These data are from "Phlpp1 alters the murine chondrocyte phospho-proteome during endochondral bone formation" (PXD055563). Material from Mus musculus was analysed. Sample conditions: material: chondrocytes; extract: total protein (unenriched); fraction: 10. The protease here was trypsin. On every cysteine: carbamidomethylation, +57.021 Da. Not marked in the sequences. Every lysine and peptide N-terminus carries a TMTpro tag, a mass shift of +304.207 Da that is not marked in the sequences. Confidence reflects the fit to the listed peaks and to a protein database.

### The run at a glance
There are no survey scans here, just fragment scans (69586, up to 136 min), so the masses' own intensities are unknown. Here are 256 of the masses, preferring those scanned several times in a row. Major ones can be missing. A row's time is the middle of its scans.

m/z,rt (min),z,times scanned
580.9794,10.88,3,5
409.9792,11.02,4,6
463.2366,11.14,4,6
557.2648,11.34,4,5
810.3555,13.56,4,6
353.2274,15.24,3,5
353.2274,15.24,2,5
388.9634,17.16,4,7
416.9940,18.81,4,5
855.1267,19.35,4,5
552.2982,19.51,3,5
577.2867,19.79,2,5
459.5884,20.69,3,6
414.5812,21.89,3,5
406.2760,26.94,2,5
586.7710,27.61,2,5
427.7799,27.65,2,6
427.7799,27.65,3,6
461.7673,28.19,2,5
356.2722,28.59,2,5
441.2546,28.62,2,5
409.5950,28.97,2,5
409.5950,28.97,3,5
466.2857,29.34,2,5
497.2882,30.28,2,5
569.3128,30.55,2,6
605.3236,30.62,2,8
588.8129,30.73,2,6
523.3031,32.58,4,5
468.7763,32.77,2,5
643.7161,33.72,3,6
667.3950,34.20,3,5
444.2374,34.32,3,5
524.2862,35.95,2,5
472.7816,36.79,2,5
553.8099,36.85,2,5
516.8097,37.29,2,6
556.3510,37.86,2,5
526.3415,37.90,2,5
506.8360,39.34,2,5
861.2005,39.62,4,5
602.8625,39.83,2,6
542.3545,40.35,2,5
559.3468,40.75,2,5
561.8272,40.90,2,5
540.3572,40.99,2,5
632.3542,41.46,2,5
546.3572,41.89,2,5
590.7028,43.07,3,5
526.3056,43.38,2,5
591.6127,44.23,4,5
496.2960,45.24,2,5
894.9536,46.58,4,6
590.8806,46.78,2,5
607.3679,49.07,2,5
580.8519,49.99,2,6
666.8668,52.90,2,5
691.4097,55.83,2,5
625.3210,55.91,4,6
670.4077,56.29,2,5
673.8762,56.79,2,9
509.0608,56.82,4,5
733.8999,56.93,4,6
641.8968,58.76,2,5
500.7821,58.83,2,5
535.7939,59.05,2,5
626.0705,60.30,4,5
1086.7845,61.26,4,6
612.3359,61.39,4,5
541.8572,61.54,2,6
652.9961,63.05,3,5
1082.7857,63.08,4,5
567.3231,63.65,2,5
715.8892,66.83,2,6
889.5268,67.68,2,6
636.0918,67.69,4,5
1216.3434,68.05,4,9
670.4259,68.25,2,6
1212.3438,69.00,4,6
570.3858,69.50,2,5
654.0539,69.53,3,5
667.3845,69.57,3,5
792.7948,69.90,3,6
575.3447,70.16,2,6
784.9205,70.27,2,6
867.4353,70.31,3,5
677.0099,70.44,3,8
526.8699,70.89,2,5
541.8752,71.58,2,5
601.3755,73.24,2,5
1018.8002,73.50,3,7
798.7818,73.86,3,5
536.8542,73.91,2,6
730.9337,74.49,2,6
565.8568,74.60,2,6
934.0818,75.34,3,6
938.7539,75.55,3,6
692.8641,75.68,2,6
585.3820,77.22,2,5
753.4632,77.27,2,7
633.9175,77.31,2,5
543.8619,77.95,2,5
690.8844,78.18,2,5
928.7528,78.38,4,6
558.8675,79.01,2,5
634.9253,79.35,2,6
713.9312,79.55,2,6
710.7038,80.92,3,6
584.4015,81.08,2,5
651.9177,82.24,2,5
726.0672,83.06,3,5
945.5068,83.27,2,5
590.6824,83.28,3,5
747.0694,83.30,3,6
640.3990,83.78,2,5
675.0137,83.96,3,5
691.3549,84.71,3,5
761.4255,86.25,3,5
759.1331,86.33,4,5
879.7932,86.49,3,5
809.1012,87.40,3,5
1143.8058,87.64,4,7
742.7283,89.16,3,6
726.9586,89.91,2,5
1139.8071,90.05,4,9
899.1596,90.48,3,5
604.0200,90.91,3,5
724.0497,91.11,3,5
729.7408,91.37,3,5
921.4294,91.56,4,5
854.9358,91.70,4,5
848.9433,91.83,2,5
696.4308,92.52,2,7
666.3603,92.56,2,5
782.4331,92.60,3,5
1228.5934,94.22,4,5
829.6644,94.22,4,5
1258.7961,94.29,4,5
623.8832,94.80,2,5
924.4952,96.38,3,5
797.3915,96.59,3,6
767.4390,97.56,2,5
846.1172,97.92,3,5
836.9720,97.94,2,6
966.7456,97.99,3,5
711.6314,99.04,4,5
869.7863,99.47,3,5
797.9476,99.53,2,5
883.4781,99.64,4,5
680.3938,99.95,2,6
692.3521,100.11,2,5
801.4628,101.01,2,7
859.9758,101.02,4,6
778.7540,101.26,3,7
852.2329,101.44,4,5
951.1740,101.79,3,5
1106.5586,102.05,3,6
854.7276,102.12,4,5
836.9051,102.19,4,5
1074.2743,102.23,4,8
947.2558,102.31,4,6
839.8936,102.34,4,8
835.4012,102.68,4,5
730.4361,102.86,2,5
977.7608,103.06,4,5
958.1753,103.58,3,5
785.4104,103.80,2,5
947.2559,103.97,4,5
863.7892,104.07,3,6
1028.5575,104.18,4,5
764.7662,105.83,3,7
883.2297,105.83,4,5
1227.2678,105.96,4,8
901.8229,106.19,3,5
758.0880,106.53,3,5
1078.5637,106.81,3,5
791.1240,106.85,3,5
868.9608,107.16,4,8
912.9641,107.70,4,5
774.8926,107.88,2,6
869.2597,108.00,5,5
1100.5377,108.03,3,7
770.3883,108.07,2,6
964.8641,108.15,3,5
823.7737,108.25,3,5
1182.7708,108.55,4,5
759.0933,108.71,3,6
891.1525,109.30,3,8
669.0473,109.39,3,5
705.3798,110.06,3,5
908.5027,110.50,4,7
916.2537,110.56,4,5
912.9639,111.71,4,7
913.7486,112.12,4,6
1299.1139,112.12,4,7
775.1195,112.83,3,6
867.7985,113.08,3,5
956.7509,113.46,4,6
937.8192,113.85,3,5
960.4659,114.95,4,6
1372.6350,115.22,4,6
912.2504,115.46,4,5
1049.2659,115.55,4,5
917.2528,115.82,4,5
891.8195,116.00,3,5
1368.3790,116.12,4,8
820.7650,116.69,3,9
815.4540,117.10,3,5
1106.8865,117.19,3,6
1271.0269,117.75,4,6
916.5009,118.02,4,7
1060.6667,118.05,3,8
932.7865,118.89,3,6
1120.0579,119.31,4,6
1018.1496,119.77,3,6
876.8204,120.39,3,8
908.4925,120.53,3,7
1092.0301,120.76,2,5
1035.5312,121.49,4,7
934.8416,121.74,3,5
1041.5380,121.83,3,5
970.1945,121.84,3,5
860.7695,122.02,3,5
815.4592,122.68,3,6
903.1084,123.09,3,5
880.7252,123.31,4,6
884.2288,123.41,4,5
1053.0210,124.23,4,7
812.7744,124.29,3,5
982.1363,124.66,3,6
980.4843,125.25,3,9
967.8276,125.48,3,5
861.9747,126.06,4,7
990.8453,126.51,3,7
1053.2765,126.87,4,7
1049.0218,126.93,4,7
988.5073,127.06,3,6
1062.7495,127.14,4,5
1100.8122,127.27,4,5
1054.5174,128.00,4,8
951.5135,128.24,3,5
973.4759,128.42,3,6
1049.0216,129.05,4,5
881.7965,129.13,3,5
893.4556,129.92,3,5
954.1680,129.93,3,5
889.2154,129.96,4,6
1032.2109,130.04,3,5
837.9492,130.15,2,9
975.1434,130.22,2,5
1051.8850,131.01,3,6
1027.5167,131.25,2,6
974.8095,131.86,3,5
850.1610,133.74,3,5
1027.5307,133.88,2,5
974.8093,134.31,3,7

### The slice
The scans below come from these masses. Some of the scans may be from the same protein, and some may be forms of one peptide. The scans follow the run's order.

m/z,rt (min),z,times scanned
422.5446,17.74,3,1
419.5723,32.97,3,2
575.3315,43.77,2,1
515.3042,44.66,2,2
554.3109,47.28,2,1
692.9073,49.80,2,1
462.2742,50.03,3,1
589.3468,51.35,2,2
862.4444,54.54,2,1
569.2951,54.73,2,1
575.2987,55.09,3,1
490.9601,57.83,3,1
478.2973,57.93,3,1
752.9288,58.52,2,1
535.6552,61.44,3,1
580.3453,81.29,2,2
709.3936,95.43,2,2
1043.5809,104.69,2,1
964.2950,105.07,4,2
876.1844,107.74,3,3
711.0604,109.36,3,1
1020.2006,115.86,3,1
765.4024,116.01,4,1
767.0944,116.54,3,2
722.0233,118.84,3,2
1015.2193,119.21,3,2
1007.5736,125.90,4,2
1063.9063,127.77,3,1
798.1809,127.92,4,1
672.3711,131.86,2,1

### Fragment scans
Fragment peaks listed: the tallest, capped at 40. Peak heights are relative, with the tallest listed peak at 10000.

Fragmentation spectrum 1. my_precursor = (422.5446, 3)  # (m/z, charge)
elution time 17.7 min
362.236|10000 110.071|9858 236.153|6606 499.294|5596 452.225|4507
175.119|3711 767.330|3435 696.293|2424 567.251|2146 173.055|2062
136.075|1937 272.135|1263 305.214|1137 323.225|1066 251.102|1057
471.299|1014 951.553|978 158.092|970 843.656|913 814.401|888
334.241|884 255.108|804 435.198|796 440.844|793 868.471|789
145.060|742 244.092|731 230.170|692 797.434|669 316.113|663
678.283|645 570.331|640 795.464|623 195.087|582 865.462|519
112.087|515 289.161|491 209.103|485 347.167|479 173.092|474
Fragment matches: 175.12 y1 +R, 289.16 y2 +N, 452.23 y3 +Y, 567.25 y4 +D, 696.29 y5 +E, 767.33 y6 +A, 362.24 b1 +G, 499.29 b2 +H, 570.33 b3 +A, 814.40 b5 +ED, 158.09 y1-NH3, 272.14 y2-NH3, 435.20 y3-NH3, 678.28 y5-H2O, 334.24 a1, 471.30 a2, 209.10 int HA, 316.11 int AED, 110.07 imm(H), 112.09 imm(R-NH3), 136.08 imm(Y), 305.21 intact tag
Leading candidate: GHAEDYNR
P(correct): 99%
From: Choline dehydrogenase, mitochondrial (Chdh, Q8BJ64)

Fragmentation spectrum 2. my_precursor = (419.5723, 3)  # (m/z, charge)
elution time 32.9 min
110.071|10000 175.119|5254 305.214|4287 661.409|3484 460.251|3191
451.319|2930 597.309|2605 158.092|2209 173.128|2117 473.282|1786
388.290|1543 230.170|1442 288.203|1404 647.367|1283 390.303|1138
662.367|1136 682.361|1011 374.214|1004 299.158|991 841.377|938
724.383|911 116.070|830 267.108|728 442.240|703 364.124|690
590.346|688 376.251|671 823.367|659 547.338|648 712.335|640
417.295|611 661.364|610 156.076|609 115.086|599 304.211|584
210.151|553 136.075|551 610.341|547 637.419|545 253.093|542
Fragment matches: 175.12 y1 +R, 374.21 y3 +QA, 473.28 y4 +V, 610.34 y5 +H, 724.38 y7 +GG, 590.35 b3 +DLG, 647.37 b4 +G, 158.09 y1-NH3, 110.07 imm(H), 305.21 intact tag
Leading candidate: DLGGHVQAR
P(correct): 99%
From: Small COPII coat GTPase SAR1B (Sar1b, Q9CQC9)

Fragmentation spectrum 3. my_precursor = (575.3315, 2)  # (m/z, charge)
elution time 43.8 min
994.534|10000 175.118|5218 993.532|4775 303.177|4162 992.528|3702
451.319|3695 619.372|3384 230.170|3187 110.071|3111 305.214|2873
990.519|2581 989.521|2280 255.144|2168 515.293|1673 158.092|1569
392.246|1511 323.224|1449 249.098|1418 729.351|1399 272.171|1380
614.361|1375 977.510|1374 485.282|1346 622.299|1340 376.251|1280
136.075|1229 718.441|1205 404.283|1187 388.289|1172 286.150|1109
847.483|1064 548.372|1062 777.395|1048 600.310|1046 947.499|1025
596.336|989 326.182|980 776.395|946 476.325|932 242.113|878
Fragment matches: 175.12 y1 +R, 303.18 y2 +Q, 392.25 b1 +S, 619.37 b3 +LN, 718.44 b4 +V, 847.48 b5 +E, 158.09 y1-NH3, 286.15 y2-NH3, 305.21 intact tag
Leading candidate: SLNVEQR
P(correct): 80%
From: E3 ubiquitin-protein ligase RNF123 (Rnf123, Q5XPI3), if the peptide is right

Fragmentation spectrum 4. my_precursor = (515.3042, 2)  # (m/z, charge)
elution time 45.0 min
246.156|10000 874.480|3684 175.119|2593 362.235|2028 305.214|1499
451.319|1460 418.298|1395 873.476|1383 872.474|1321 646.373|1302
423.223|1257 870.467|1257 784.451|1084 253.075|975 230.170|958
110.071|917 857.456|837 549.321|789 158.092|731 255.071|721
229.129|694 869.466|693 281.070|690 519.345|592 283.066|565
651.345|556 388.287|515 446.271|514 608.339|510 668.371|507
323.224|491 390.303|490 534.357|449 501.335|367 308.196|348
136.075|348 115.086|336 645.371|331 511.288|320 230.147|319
Fragment matches: 175.12 y1 +R, 246.16 y2 +A, 668.37 y6, 362.24 b1 +G, 784.45 b5, 158.09 y1-NH3, 229.13 y2-NH3, 651.35 y6-NH3, 308.20 int PPL, 423.22 int PPLD, 305.21 intact tag
Leading candidate: GPPLDAR
P(correct): 90%
From: Cleavage stimulation factor subunit 2 (Cstf2, Q8BIQ5)

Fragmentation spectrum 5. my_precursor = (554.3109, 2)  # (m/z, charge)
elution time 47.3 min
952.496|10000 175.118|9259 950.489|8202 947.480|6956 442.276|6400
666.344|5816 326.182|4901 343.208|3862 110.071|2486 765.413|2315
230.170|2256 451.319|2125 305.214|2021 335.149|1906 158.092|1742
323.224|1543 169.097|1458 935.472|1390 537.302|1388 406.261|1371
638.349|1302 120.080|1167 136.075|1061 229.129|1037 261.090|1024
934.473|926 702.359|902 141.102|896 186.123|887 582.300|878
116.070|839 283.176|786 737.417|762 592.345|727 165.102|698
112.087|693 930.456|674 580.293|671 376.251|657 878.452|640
Fragment matches: 175.12 y1 +R, 343.21 y3 +PA, 442.28 y4 +V, 702.36 y6 +ME, 406.26 b1 +T, 537.30 b2 +M, 666.34 b3 +E, 765.41 b4 +V, 158.09 y1-NH3, 229.13 y2-NH3, 326.18 y3-NH3, 638.35 a3, 737.42 a4, 141.10 int PA-CO, 169.10 int PA, 261.09 int ME, 112.09 imm(R-NH3), 305.21 intact tag
Leading candidate: TMEVPAR
P(correct): 99%
From: Villin-like protein (Vill, Q91YD6)

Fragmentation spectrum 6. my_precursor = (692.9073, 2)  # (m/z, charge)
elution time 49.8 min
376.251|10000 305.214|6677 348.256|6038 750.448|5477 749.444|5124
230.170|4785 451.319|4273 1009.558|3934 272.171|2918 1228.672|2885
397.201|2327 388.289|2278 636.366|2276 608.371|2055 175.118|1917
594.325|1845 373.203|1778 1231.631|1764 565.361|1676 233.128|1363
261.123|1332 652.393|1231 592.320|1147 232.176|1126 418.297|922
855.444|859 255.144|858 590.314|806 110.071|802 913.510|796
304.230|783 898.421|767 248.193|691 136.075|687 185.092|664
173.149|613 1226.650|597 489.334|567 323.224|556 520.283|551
Fragment matches: 451.32 y1 +K, 565.36 y2 +N, 652.39 y3 +S, 749.44 y4 +P, 1009.56 y6 +PY, 376.25 b1 +A, 636.37 b3 +PY, 348.26 a1, 608.37 a3, 185.09 int PS, 233.13 int PY-CO, 261.12 int PY, 136.08 imm(Y), 305.21 intact tag
Leading candidate: APYPSNK
P(correct): 99%
From: Villin-like protein (Vill, Q91YD6)

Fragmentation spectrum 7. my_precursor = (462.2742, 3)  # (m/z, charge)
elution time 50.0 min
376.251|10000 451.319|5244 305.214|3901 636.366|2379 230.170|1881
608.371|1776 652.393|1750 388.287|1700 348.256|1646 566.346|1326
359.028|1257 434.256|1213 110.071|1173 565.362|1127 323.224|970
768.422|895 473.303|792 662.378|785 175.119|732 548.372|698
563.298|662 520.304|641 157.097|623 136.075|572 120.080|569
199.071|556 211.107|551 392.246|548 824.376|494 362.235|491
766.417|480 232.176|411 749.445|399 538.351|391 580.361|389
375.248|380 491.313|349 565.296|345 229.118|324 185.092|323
Same neutral mass as scan 6, at another charge and at about the same time. Shared peaks include that scan's b1, b3, y1, y2, y3 and y4.
Fragment matches: 451.32 y1 +K, 565.36 y2 +N, 652.39 y3 +S, 749.45 y4 +P, 376.25 b1 +A, 473.30 b2 +P, 636.37 b3 +Y, 348.26 a1, 608.37 a3, 157.10 int PS-CO, 185.09 int PS, 136.08 imm(Y), 305.21 intact tag
Leading candidate: APYPSNK
P(correct): 99%
From: Villin-like protein (Vill, Q91YD6)

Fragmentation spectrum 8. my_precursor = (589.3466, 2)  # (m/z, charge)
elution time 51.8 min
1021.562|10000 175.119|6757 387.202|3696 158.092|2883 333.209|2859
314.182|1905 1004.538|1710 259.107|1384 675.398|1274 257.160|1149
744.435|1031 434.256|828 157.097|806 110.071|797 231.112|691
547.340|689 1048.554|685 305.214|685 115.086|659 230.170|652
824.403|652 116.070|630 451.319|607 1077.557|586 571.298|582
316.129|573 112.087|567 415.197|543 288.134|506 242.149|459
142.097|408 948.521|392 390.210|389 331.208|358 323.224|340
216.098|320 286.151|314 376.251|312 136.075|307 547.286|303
Fragment matches: 175.12 y1 +R, 390.21 y3 +SQ, 744.44 y6 +LQI, 434.26 b1 +E, 547.34 b2 +L, 675.40 b3 +Q, 158.09 y1-NH3, 286.15 y2-NH3, 112.09 imm(R-NH3), 305.21 intact tag
Leading candidate: ELQISQR
P(correct): 90%
From: Integrator complex subunit 1 (Ints1, Q6P4S8)

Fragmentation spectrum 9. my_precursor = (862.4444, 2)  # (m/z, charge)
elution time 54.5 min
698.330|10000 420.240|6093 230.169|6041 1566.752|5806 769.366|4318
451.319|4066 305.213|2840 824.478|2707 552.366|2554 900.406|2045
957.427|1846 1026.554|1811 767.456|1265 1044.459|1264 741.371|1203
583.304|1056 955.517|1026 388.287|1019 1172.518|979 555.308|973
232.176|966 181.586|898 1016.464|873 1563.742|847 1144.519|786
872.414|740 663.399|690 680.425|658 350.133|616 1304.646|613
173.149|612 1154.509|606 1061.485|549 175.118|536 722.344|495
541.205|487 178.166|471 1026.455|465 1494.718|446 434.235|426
Fragment matches: 451.32 y1 +K, 552.37 y2 +T, 680.43 y3 +Q, 767.46 y4 +S, 824.48 y5 +G, 955.52 y6 +M, 1026.55 y7 +A, 1304.65 y9 +YD, 420.24 b1 +D, 583.30 b2 +Y, 698.33 b3 +D, 769.37 b4 +A, 900.41 b5 +M, 957.43 b6 +G, 1044.46 b7 +S, 1172.52 b8 +Q, 663.40 y3-NH3, 1026.46 b7-H2O, 1154.51 b8-H2O, 555.31 a2, 741.37 a4, 872.41 a5, 1016.46 a7, 1144.52 a8, 350.13 int YDA, 305.21 intact tag
Leading candidate: DYDAMGSQTK
P(correct): 99%
From: RuvB-like 2 (Ruvbl2, Q9WTM5)

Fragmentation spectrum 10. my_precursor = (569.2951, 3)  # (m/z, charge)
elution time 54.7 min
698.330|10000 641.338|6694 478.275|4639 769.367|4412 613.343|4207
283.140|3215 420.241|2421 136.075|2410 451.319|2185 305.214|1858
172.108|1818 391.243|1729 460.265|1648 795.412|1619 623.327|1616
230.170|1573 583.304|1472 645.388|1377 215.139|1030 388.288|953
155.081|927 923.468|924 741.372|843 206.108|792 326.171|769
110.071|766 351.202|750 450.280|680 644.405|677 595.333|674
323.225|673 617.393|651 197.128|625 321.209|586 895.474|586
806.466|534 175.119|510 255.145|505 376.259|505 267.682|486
Against scan 9, the neutral mass is about 18.01 Da lighter. The peaks in common include scan 9's b1, b2, b3, b4 and y1. Moved by the same mass: scan 9's y5 to 806.47.
Fragment matches: 451.32 y1 +K, 267.68 y2^2+ +T[-18.0106], 806.47 y5 +GSQ, 420.24 b1 +D, 583.30 b2 +Y, 698.33 b3 +D, 769.37 b4 +A, 644.41 y3-H2O, 645.39 y3-NH3, 741.37 a4, 136.08 imm(Y), 305.21 intact tag
Leading candidate: DYDAMGSQT[-18.0106]K
P(correct): 90%
From: RuvB-like 2 (Ruvbl2, Q9WTM5)

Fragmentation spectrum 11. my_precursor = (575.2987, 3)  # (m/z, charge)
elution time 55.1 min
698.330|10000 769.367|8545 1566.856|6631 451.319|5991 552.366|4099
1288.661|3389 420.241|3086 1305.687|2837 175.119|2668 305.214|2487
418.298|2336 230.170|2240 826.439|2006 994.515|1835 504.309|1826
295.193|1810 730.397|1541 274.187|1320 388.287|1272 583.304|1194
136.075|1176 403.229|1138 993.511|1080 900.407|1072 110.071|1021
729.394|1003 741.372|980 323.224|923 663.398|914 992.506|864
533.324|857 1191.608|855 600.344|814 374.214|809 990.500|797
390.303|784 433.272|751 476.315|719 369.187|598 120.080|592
The same neutral mass as scan 9, in a different charge state. Recurring here: that scan's b1, b2, b3, b4, b5, y1 and y2.
Fragment matches: 451.32 y1 +K, 552.37 y2 +T, 420.24 b1 +D, 583.30 b2 +Y, 698.33 b3 +D, 769.37 b4 +A, 900.41 b5 +M, 663.40 y3-NH3, 741.37 a4, 136.08 imm(Y), 305.21 intact tag
Leading candidate: DYDAMGSQTK
P(correct): 99%
From: RuvB-like 2 (Ruvbl2, Q9WTM5)

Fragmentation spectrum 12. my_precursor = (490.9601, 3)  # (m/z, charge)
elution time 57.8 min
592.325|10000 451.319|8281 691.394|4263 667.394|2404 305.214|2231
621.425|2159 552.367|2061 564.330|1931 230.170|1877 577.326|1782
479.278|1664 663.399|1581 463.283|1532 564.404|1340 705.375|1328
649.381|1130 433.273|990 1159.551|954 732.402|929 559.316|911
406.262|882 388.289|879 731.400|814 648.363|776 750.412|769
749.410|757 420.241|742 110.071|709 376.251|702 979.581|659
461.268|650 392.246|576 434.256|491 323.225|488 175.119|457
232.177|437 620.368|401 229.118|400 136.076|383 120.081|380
Fragment matches: 451.32 y1 +K, 552.37 y2 +T, 667.39 y3 +D, 406.26 b1 +T, 463.28 b2 +G, 592.33 b3 +E, 691.39 b4 +V, 649.38 y3-H2O, 564.33 a3, 663.40 a4, 229.12 int EV, 305.21 intact tag
Leading candidate: TGEVIDTK
P(correct): 99%
From: Protein FAM3C (Fam3c, Q91VU0)
Apparently also in the isolation window: QGSATVGLK/3 at m/z 490.30, with 564.40 y2, 577.33 b3, 621.43 y3, 648.36 b4, 749.41 b5

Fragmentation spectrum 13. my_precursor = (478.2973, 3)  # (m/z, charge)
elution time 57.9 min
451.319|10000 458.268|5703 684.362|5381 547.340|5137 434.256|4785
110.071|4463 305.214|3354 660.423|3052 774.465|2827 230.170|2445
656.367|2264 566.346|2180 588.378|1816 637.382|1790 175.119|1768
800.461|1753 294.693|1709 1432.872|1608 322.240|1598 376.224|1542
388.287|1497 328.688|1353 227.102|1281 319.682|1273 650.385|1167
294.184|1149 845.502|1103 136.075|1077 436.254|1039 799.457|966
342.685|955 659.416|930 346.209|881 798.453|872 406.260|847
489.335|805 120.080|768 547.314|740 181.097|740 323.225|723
Fragment matches: 451.32 y1 +K, 588.38 y2 +H, 294.69 y2^2+, 659.42 y3 +A, 434.26 b1 +E, 547.34 b2 +L, 660.42 b3 +L, 774.47 b4 +N, 845.50 b5 +A, 406.26 a1, 1432.87 precursor, 110.07 imm(H), 305.21 intact tag
Leading candidate: ELLNAHK
P(correct): 99%
From: Integrator complex subunit 1 (Ints1, Q6P4S8)

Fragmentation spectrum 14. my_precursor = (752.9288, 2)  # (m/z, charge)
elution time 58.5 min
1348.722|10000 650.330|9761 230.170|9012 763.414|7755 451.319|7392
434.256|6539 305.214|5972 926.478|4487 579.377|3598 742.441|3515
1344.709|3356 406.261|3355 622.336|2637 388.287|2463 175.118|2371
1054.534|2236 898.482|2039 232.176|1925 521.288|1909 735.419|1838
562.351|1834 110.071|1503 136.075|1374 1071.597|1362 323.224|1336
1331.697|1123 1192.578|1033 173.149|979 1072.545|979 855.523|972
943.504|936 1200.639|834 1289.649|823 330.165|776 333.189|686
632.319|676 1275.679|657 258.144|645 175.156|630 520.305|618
Fragment matches: 451.32 y1 +K, 579.38 y2 +Q, 742.44 y3 +Y, 855.52 y4 +L, 1071.60 y6 +SE, 434.26 b1 +E, 521.29 b2 +S, 650.33 b3 +E, 763.41 b4 +L, 926.48 b5 +Y, 1054.53 b6 +Q, 562.35 y2-NH3, 632.32 b3-H2O, 406.26 a1, 622.34 a3, 735.42 a4, 898.48 a5, 330.17 int SEL, 136.08 imm(Y), 305.21 intact tag
Leading candidate: ESELYQK
P(correct): 99%
From: DNA polymerase delta catalytic subunit (Pold1, P52431)

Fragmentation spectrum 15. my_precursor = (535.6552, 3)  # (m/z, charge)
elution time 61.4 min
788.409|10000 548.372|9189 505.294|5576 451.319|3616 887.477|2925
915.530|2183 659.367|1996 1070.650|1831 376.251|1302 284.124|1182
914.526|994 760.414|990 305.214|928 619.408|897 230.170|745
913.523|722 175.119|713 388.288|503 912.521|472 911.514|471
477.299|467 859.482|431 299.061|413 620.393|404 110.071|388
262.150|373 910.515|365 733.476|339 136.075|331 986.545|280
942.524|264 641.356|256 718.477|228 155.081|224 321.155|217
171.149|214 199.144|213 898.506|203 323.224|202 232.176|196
Fragment matches: 451.32 y1 +K, 548.37 y2 +P, 619.41 y3 +A, 718.48 y4 +V, 376.25 b1 +A, 505.29 b2 +E, 659.37 b4 +PG, 788.41 b5 +E, 887.48 b6 +V, 986.55 b7 +V, 641.36 b4-H2O, 477.30 a2, 760.41 a5, 859.48 a6, 155.08 int PG, 171.15 int VV-CO, 199.14 int VV, 284.12 int EPG, 305.21 intact tag
Leading candidate: AEPGEVVAPK
P(correct): 99%
From: Poly [ADP-ribose] polymerase (Parp1, Q921K2)

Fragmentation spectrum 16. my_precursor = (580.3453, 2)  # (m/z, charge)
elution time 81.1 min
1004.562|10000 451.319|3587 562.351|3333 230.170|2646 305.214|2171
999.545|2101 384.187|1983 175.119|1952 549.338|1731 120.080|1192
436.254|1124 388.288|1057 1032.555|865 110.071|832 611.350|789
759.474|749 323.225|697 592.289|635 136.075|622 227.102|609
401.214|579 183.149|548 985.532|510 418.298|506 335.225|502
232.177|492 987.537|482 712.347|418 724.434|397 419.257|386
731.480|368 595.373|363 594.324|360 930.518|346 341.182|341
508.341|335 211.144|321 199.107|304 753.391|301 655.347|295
Fragment matches: 175.12 y1 +R, 401.21 y3 +PE, 611.35 y5 +PL, 724.43 y6 +L, 436.25 b1 +M, 549.34 b2 +L, 759.47 b4 +PL, 384.19 y3-NH3, 594.32 y5-NH3, 731.48 a4, 305.21 intact tag
Leading candidate: MLPLPER
P(correct): 95%
From: Villin-like protein (Vill, Q91YD6)

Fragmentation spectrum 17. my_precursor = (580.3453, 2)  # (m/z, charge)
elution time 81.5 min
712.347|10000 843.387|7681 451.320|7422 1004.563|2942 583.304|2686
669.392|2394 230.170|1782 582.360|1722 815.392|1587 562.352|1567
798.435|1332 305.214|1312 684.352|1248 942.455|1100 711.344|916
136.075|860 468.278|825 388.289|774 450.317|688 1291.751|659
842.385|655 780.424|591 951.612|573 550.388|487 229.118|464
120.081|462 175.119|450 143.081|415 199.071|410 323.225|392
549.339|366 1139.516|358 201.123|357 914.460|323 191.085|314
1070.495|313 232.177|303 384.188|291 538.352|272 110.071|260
Fragment matches: 175.12 y1 +R, 549.34 b2 +ML, 384.19 y3-NH3, 305.21 intact tag
Leading candidate: MLPLPER
P(correct): 85%
From: Villin-like protein (Vill, Q91YD6)
Apparently also in the isolation window: YDEMVESMK/3 at m/z 580.63, with 451.32 y1, 582.36 y2, 583.30 b2, 669.39 y3, 712.35 b3, 798.44 y4, 843.39 b4, 942.46 b5

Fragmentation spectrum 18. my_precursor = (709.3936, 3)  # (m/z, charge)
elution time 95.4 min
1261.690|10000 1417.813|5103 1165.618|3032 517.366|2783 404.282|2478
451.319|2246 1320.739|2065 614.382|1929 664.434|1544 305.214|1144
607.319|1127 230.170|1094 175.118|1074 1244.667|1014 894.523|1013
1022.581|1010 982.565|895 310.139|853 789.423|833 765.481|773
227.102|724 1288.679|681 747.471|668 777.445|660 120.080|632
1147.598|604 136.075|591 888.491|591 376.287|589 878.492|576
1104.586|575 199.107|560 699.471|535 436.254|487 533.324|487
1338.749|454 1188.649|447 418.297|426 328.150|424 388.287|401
Fragment matches: 451.32 y1 +K, 614.38 y2 +Y, 777.45 y3 +Y, 878.49 y4 +T, 1104.59 y6 +PE, 404.28 b1 +V, 517.37 b2 +L, 664.43 b3 +F, 765.48 b4 +T, 894.52 b5 +E, 1022.58 b6 +Q, 747.47 b4-H2O, 376.29 a1, 310.14 int PET-H2O, 328.15 int PET, 120.08 imm(F), 136.08 imm(Y), 305.21 intact tag
Leading candidate: VLFTEQPETYYK
P(correct): 99%
From: Integrator complex subunit 1 (Ints1, Q6P4S8)

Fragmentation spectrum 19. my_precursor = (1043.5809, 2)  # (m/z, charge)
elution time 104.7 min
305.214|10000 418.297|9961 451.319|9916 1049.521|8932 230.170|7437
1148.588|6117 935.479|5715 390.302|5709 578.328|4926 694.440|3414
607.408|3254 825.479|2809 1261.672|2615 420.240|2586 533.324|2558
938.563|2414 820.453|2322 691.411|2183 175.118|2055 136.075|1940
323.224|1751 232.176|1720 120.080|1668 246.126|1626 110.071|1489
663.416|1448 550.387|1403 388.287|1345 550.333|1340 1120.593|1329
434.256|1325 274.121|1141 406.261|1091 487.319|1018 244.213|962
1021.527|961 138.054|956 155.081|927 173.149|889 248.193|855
Fragment matches: 451.32 y1 +K, 550.39 y2 +V, 607.41 y3 +G, 694.44 y4 +S, 825.48 y5 +M, 938.56 y6 +L, 418.30 b1 +I, 578.33 b2 +C, 691.41 b3 +L, 820.45 b4 +E, 935.48 b5 +D, 1049.52 b6 +N, 1148.59 b7 +V, 1261.67 b8 +L, 390.30 a1, 550.33 a2, 663.42 a3, 1021.53 a6, 1120.59 a7, 246.13 int CL-CO, 274.12 int CL, 305.21 intact tag
Leading candidate: ICLEDNVLMSGVK
P(correct): 99%
From: Protein FAM3C (Fam3c, Q91VU0)

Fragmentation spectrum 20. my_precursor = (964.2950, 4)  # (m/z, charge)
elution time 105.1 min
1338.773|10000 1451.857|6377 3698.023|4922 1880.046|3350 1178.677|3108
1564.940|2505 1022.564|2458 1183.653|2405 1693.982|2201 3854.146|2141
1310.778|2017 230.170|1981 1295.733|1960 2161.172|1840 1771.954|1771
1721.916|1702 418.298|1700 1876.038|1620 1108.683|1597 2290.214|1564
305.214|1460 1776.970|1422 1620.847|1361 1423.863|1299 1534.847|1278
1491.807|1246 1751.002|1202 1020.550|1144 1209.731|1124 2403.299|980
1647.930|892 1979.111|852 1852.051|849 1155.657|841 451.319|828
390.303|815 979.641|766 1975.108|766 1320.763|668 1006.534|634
Fragment matches: 451.32 y1 +K, 1178.68 y9, 1534.85 y12 +QID, 1647.93 y13 +I, 1776.97 y14 +E, 1876.04 y15 +V, 1975.11 y16 +V, 2161.17 y18 +GE, 2290.21 y19 +E, 2403.30 y20 +I, 418.30 b1 +I, 979.64 b3 +KE, 1108.68 b4 +E, 1209.73 b5 +T, 1338.77 b6 +E, 1451.86 b7 +I, 1564.94 b8 +I, 1693.98 b9 +E, 1751.00 b10 +G, 1880.05 b11 +E, 1979.11 b12 +V, 1320.76 b6-H2O, 390.30 a1, 1310.78 a6, 1423.86 a7, 1852.05 a11, 3854.15 precursor, 305.21 intact tag
Leading candidate: IKEETEIIEGEVVEIQIDRPATGTGSK
P(correct): 99%
From: RuvB-like 2 (Ruvbl2, Q9WTM5)

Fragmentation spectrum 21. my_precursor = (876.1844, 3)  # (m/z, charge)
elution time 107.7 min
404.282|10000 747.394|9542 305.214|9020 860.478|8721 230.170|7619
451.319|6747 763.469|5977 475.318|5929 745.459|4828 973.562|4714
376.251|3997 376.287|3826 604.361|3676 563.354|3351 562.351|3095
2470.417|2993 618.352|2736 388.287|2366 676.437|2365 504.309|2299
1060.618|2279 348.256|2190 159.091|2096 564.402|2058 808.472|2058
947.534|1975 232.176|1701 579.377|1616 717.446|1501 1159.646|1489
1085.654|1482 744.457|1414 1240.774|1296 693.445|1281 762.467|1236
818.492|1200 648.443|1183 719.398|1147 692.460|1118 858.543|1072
Fragment matches: 451.32 y1 +K, 564.40 y2 +L, 693.45 y3 +E, 808.47 y4 +D, 1240.77 y5 +K, 376.25 b1 +A, 504.31 b2 +Q, 618.35 b3 +N, 747.39 b4 +E, 860.48 b5 +L, 973.56 b6 +I, 1159.65 b7 +W, 818.49 y8-H2O^2+, 348.26 a1, 719.40 a4, 159.09 imm(W), 305.21 intact tag
Leading candidate: AQNELIWNIKDELK
P(correct): 99%
From: Poly [ADP-ribose] polymerase (Parp1, Q921K2)
Apparently also in the isolation window: VAEITELIQK/2 at m/z 876.54, with 475.32 b2, 579.38 y2, 604.36 b3, 692.46 y3, 717.45 b4, 947.53 b6, 1060.62 b7

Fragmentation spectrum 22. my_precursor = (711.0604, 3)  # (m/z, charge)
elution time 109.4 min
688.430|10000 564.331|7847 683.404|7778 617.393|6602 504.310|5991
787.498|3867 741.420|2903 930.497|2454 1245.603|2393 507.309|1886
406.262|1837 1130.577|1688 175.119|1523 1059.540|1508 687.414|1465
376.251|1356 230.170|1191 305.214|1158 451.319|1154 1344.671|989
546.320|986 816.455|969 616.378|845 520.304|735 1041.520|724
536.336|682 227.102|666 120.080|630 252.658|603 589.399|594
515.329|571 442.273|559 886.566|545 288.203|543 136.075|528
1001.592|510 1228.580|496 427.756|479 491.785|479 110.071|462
Fragment matches: 175.12 y1 +R, 288.20 y2 +L, 515.33 y4 +NL, 616.38 y5 +T, 687.41 y6 +A, 816.46 y7 +E, 930.50 y8 +N, 1059.54 y9 +E, 1130.58 y10 +A, 1245.60 y11 +D, 1344.67 y12 +V, 376.25 b1 +A, 504.31 b2 +Q, 617.39 b3 +I, 688.43 b4 +A, 787.50 b5 +V, 886.57 b6 +V, 1001.59 b7 +D, 1228.58 y11-NH3, 589.40 a3, 305.21 intact tag
Leading candidate: AQIAVVDAENEATNLLR
P(correct): 99%
From: Villin-like protein (Vill, Q91YD6)

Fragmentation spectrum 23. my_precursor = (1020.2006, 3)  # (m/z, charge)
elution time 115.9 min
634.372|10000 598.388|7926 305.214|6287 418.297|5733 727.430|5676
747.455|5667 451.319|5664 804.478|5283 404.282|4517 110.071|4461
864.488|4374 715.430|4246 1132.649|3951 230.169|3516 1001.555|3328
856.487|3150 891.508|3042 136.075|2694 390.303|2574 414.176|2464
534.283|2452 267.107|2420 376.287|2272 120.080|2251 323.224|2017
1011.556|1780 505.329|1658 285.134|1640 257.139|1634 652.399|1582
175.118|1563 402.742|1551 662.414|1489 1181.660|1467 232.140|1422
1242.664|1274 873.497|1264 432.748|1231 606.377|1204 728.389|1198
Fragment matches: 451.32 y1 +K, 598.39 y2 +F, 727.43 y3 +E, 864.49 y4 +H, 432.75 y4^2+, 1011.56 y5 +F, 1181.66 y7 +GL, 418.30 b1 +I, 505.33 b2 +S, 634.37 b3 +E, 747.46 b4 +L, 804.48 b5 +G, 891.51 b6 +S, 1132.65 b8 +QL, 873.50 b6-H2O, 1001.56 b7-H2O, 390.30 a1, 606.38 a3, 257.14 int FH-CO, 267.11 int HE, 285.13 int FH, 414.18 int FHE, 110.07 imm(H), 120.08 imm(F), 305.21 intact tag
Leading candidate: ISELGSQLSDEAVEDGLFHEFK
P(correct): 99%
From: RNA-binding protein 15 (Rbm15, Q0VBL3)

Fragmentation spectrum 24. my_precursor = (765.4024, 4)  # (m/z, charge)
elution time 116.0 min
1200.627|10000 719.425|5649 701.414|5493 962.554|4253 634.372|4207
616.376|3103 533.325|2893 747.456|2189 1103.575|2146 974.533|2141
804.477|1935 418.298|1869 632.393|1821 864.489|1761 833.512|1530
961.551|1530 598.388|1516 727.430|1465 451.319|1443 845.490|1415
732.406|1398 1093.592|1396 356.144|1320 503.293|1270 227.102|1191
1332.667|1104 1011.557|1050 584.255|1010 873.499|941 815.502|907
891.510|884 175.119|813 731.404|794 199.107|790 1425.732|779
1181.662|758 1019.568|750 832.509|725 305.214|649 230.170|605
The same neutral mass as scan 23, at another charge and at about the same time. Recurring here: that scan's b5, b6, y1, y2, y3, y4, y5 and y7.
Fragment matches: 451.32 y1 +K, 598.39 y2 +F, 727.43 y3 +E, 864.49 y4 +H, 1011.56 y5 +F, 1181.66 y7 +GL, 1425.73 y9 +ED, 418.30 b1 +I, 634.37 b3 +SE, 747.46 b4 +L, 804.48 b5 +G, 891.51 b6 +S, 1019.57 b7 +Q, 873.50 b6-H2O, 305.21 intact tag
Leading candidate: ISELGSQLSDEAVEDGLFHEFK
P(correct): 99%
From: RNA-binding protein 15 (Rbm15, Q0VBL3)
Apparently also in the isolation window: LDVSIEMPEELDISQLR/3 at m/z 764.41, with 175.12 y1, 503.29 y4, 533.33 b2, 616.38 y5, 632.39 b3, 719.43 b4, 731.40 y6, 832.51 b5, 961.55 b6

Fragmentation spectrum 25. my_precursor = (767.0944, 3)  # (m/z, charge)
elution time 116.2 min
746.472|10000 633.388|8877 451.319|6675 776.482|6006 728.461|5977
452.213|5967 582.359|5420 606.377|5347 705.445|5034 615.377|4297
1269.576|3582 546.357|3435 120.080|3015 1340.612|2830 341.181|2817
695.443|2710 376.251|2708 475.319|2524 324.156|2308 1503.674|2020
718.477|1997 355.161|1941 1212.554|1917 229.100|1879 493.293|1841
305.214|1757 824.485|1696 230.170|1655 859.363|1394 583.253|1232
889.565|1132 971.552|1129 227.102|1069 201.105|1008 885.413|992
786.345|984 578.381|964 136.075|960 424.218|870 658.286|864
Fragment matches: 451.32 y1 +K, 582.36 y2 +M, 695.44 y3 +L, 824.49 y4 +E, 971.55 y5 +F, 376.25 b1 +A, 475.32 b2 +V, 546.36 b3 +A, 633.39 b4 +S, 746.47 b5 +L, 615.38 b4-H2O, 728.46 b5-H2O, 718.48 a5, 227.10 int PE, 324.16 int PPE, 355.16 int PEQ, 452.21 int PPEQ, 583.25 int PPEQM, 120.08 imm(F), 305.21 intact tag
Leading candidate: AVASLPPEQMFELMK
P(correct): 99%
From: Cleavage stimulation factor subunit 2 (Cstf2, Q8BIQ5) (or a close relative)

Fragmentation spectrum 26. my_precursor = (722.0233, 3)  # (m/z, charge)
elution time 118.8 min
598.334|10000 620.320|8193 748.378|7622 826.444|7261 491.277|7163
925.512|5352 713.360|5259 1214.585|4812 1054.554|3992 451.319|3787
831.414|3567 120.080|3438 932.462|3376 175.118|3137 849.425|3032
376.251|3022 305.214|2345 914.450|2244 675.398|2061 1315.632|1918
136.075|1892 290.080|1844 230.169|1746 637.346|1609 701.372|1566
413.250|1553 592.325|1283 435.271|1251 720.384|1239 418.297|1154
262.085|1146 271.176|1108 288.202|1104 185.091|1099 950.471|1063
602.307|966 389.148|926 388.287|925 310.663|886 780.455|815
Fragment matches: 175.12 y1 +R, 288.20 y2 +L, 435.27 y3 +F, 598.33 y4 +Y, 713.36 y5 +D, 826.44 y6 +L, 925.51 y7 +V, 1054.55 y8 +E, 1214.59 y9 +C, 1315.63 y10 +T, 376.25 b1 +A, 491.28 b2 +D, 620.32 b3 +E, 748.38 b4 +Q, 849.43 b5 +T, 950.47 b6 +T, 271.18 y2-NH3, 602.31 b3-H2O, 831.41 b5-H2O, 932.46 b6-H2O, 592.33 a3, 720.38 a4, 262.09 int TC, 290.08 int CE, 389.15 int CEV, 120.08 imm(F), 136.08 imm(Y), 305.21 intact tag
Leading candidate: ADEQTTCEVLDYFLR
P(correct): 99%
From: Integrator complex subunit 1 (Ints1, Q6P4S8)

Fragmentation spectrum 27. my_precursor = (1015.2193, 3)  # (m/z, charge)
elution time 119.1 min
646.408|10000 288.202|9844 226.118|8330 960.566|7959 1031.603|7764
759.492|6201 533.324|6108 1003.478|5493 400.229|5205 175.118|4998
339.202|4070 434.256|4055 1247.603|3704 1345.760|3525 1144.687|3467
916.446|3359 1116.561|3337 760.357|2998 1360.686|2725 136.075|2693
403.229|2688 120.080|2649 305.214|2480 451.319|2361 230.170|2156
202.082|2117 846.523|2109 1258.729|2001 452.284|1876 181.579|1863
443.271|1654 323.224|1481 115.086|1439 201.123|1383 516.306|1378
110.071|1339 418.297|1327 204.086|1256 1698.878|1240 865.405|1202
Fragment matches: 175.12 y1 +R, 288.20 y2 +L, 403.23 y3 +D, 760.36 y7, 916.45 y9 +GV, 1003.48 y10 +S, 1116.56 y11 +L, 1247.60 y12 +M, 1360.69 y13 +L, 1698.88 y16 +PQL, 434.26 b1 +E, 533.32 b2 +V, 646.41 b3 +I, 759.49 b4 +L, 846.52 b5 +S, 960.57 b7 +GG, 1031.60 b8 +A, 1144.69 b9 +I, 1258.73 b10 +N, 1345.76 b11 +S, 201.12 int LS, 202.08 int NS, 226.12 int PQ, 339.20 int PQL, 452.28 int PQLL, 305.21 intact tag
Leading candidate: EVILSGGAINSPQLLMLSGVGNADDLR
P(correct): 99%
From: Choline dehydrogenase, mitochondrial (Chdh, Q8BJ64)

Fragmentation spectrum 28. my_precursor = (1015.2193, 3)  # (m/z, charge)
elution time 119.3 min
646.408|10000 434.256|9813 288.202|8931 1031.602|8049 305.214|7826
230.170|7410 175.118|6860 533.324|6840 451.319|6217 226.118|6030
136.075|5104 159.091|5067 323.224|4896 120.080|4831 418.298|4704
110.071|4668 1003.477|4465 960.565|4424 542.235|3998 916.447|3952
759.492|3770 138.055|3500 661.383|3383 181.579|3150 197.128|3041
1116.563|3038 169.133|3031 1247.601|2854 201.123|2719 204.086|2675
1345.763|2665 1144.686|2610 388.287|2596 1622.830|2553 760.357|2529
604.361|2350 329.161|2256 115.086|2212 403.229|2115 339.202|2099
Same precursor as scan 27 and at about the same time. Recurring here: that scan's y1, y2, y3, y7, y9, y10, y11 and y12.
Fragment matches: 175.12 y1 +R, 288.20 y2 +L, 403.23 y3 +D, 760.36 y7, 916.45 y9 +GV, 1003.48 y10 +S, 1116.56 y11 +L, 1247.60 y12 +M, 434.26 b1 +E, 533.32 b2 +V, 646.41 b3 +I, 759.49 b4 +L, 960.57 b7 +SGG, 1031.60 b8 +A, 1144.69 b9 +I, 1345.76 b11 +NS, 201.12 int LS, 226.12 int PQ, 339.20 int PQL, 305.21 intact tag
Leading candidate: EVILSGGAINSPQLLMLSGVGNADDLR
P(correct): 99%
From: Choline dehydrogenase, mitochondrial (Chdh, Q8BJ64)

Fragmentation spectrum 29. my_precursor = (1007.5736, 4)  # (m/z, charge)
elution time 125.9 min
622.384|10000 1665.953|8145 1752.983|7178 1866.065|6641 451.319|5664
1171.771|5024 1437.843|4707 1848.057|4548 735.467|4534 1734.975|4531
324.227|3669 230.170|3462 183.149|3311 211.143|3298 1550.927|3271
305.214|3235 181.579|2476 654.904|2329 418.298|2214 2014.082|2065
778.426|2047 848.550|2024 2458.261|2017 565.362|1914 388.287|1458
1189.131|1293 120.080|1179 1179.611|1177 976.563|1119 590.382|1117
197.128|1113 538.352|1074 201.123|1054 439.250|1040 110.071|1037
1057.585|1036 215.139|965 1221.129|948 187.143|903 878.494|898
Fragment matches: 451.32 y1 +K, 565.36 y2 +N, 622.38 y3 +G, 735.47 y4 +L, 848.55 y5 +I, 1171.77 y8 +PIL, 418.30 b1 +L, 590.38 b5^2+, 654.90 b6^2+ +E, 1437.84 b7 +E, 1550.93 b8 +L, 1665.95 b9 +D, 1752.98 b10 +S, 1866.07 b11 +L, 1057.59 b13^2+ +M[+15.9949]T, 1179.61 b15^2+ +DE, 1734.98 b10-H2O, 1848.06 b11-H2O, 1221.13 b16-H2O^2+, 183.15 int PI-CO, 187.14 int TI-CO, 197.13 int VP, 201.12 int SL, 211.14 int PI, 215.14 int TI, 324.23 int PIL, 778.43 int ESKE, 305.21 intact tag
Leading candidate: LLESKEELDSLM[+15.9949]TDETIANVPILILGNK
P(correct): 99%
From: Small COPII coat GTPase SAR1B (Sar1b, Q9CQC9)

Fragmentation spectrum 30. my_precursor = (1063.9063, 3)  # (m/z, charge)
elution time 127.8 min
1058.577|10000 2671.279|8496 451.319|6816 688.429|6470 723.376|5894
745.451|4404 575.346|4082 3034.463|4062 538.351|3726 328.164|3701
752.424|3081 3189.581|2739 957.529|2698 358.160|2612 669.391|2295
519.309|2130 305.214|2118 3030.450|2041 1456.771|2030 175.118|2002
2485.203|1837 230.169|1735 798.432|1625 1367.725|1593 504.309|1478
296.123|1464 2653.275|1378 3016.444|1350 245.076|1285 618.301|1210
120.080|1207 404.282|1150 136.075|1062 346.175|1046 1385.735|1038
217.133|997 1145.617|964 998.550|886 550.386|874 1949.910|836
Fragment matches: 451.32 y1 +K, 538.35 y2 +S, 669.39 y3 +M, 798.43 y4 +E, 998.55 y6 +SL, 1145.62 y7 +F, 504.31 b2 +AQ, 575.35 b3 +A, 688.43 b4 +L, 745.45 b5 +G, 957.53 b7 +PD, 1058.58 b8 +T, 1385.74 b11-H2O, 1456.77 b12-H2O, 328.16 int TPF-H2O, 346.18 int TPF, 120.08 imm(F), 305.21 intact tag
Leading candidate: AQALGPDTPFTAIAGSEIFSLEMSK
P(correct): 99%
From: RuvB-like 2 (Ruvbl2, Q9WTM5)

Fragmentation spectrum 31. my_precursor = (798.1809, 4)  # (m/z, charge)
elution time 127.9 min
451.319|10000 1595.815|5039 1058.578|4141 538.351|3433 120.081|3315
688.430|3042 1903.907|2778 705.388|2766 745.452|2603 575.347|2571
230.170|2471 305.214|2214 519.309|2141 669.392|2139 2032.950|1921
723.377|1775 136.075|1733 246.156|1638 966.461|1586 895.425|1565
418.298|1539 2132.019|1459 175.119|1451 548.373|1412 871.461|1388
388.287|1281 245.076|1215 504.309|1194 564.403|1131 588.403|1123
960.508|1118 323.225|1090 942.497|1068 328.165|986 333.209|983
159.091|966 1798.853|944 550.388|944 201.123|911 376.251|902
The same neutral mass as scan 30, at another charge and at about the same time. Recurring here: that scan's b2, b3, b4, b5, b8, y1, y2 and y3.
Fragment matches: 451.32 y1 +K, 538.35 y2 +S, 669.39 y3 +M, 376.25 b1 +A, 504.31 b2 +Q, 575.35 b3 +A, 688.43 b4 +L, 745.45 b5 +G, 1058.58 b8 +PDT, 201.12 int SL, 120.08 imm(F), 305.21 intact tag
Leading candidate: AQALGPDTPFTAIAGSEIFSLEMSK
P(correct): 90%
From: RuvB-like 2 (Ruvbl2, Q9WTM5)

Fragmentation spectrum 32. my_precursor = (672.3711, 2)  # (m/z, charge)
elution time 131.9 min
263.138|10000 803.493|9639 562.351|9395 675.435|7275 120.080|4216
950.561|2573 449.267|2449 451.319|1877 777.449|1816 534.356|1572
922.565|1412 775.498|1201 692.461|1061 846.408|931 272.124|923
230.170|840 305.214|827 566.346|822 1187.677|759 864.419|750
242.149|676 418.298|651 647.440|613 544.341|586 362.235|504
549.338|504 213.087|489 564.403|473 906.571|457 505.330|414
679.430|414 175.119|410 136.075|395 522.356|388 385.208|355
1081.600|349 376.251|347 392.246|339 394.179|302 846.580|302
Fragment matches: 263.14 y2 +PF, 394.18 y3 +M, 362.24 b1 +G, 449.27 b2 +S, 562.35 b3 +I, 675.44 b4 +L, 803.49 b5 +Q, 950.56 b6 +F, 1081.60 b7 +M, 544.34 b3-H2O, 534.36 a3, 647.44 a4, 775.50 a5, 922.57 a6, 242.15 int LQ, 120.08 imm(F), 305.21 intact tag
Leading candidate: GSILQFMPF
P(correct): 99%
From: Mediator of RNA polymerase II transcription subunit 24 (Med24, Q99K74)

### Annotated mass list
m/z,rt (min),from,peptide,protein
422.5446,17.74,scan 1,GHAEDYNR,Chdh
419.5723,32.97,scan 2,DLGGHVQAR,Sar1b
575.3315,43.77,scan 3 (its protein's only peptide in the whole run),SLNVEQR (uncertain),"Rnf123, if the peptide is right (rests on one peptide)"
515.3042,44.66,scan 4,GPPLDAR,Cstf2
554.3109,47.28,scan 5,TMEVPAR,Vill
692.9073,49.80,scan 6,APYPSNK,Vill
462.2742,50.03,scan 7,APYPSNK,Vill
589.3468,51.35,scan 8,ELQISQR,Ints1
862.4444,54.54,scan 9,DYDAMGSQTK,Ruvbl2
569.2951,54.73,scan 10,DYDAMGSQT[-18.0106]K,Ruvbl2
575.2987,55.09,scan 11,DYDAMGSQTK,Ruvbl2
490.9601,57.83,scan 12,TGEVIDTK,Fam3c
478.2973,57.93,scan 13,ELLNAHK,Ints1
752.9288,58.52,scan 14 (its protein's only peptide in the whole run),ESELYQK,Pold1 (rests on one peptide)
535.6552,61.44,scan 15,AEPGEVVAPK,Parp1
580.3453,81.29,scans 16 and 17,MLPLPER,Vill
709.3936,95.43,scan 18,VLFTEQPETYYK,Ints1
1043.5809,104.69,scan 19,ICLEDNVLMSGVK,Fam3c
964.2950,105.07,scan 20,IKEETEIIEGEVVEIQIDRPATGTGSK,Ruvbl2
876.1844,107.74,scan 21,AQNELIWNIKDELK,Parp1
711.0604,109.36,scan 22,AQIAVVDAENEATNLLR,Vill
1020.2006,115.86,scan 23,ISELGSQLSDEAVEDGLFHEFK,Rbm15
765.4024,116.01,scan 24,ISELGSQLSDEAVEDGLFHEFK,Rbm15
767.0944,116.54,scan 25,AVASLPPEQMFELMK,Cstf2 (or a close relative)
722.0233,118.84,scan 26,ADEQTTCEVLDYFLR,Ints1
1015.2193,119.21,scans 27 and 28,EVILSGGAINSPQLLMLSGVGNADDLR,Chdh
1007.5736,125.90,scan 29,LLESKEELDSLM[+15.9949]TDETIANVPILILGNK,Sar1b
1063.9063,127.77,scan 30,AQALGPDTPFTAIAGSEIFSLEMSK,Ruvbl2
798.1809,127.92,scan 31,AQALGPDTPFTAIAGSEIFSLEMSK,Ruvbl2
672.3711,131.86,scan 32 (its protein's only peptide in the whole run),GSILQFMPF,Med24 (rests on one peptide)

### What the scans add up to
- Scans 1, 27 and 28: 2 peptides of Choline dehydrogenase, mitochondrial (Chdh, Q8BJ64). These scans cover residues 144-151 and 293-319 of its 596 residues.
- Scans 2 and 29: 2 peptides of Small COPII coat GTPase SAR1B (Sar1b, Q9CQC9). These scans cover residues 75-83 and 108-135 of its 198 residues.
- Scans 4 and 25: 2 peptides of Cleavage stimulation factor subunit 2 (Cstf2, Q8BIQ5). These scans cover residues 131-145 and 399-405 of its 580 residues. 1 of the peptides could also come from a close relative.
- Scans 5, 6, 7, 16, 17 and 22: 4 peptides of Villin-like protein (Vill, Q91YD6). These scans cover residues 26-32, 206-222, 523-529 and 595-601 of its 859 residues.
- Scans 8, 13, 18 and 26: 4 peptides of Integrator complex subunit 1 (Ints1, Q6P4S8). These scans cover residues 431-437, 617-628, 797-803 and 965-979 of its 2195 residues.
- Scans 9, 10, 11, 20, 30 and 31: 3 peptides of RuvB-like 2 (Ruvbl2, Q9WTM5). These scans cover residues 91-115, 131-157 and 214-223 of its 463 residues.
- Scans 12 and 19: 2 peptides of Protein FAM3C (Fam3c, Q91VU0). These scans cover residues 85-97 and 113-120 of its 227 residues.
- Scans 15 and 21: 2 peptides of Poly [ADP-ribose] polymerase (Parp1, Q921K2). These scans cover residues 241-254 and 488-497 of its 1014 residues.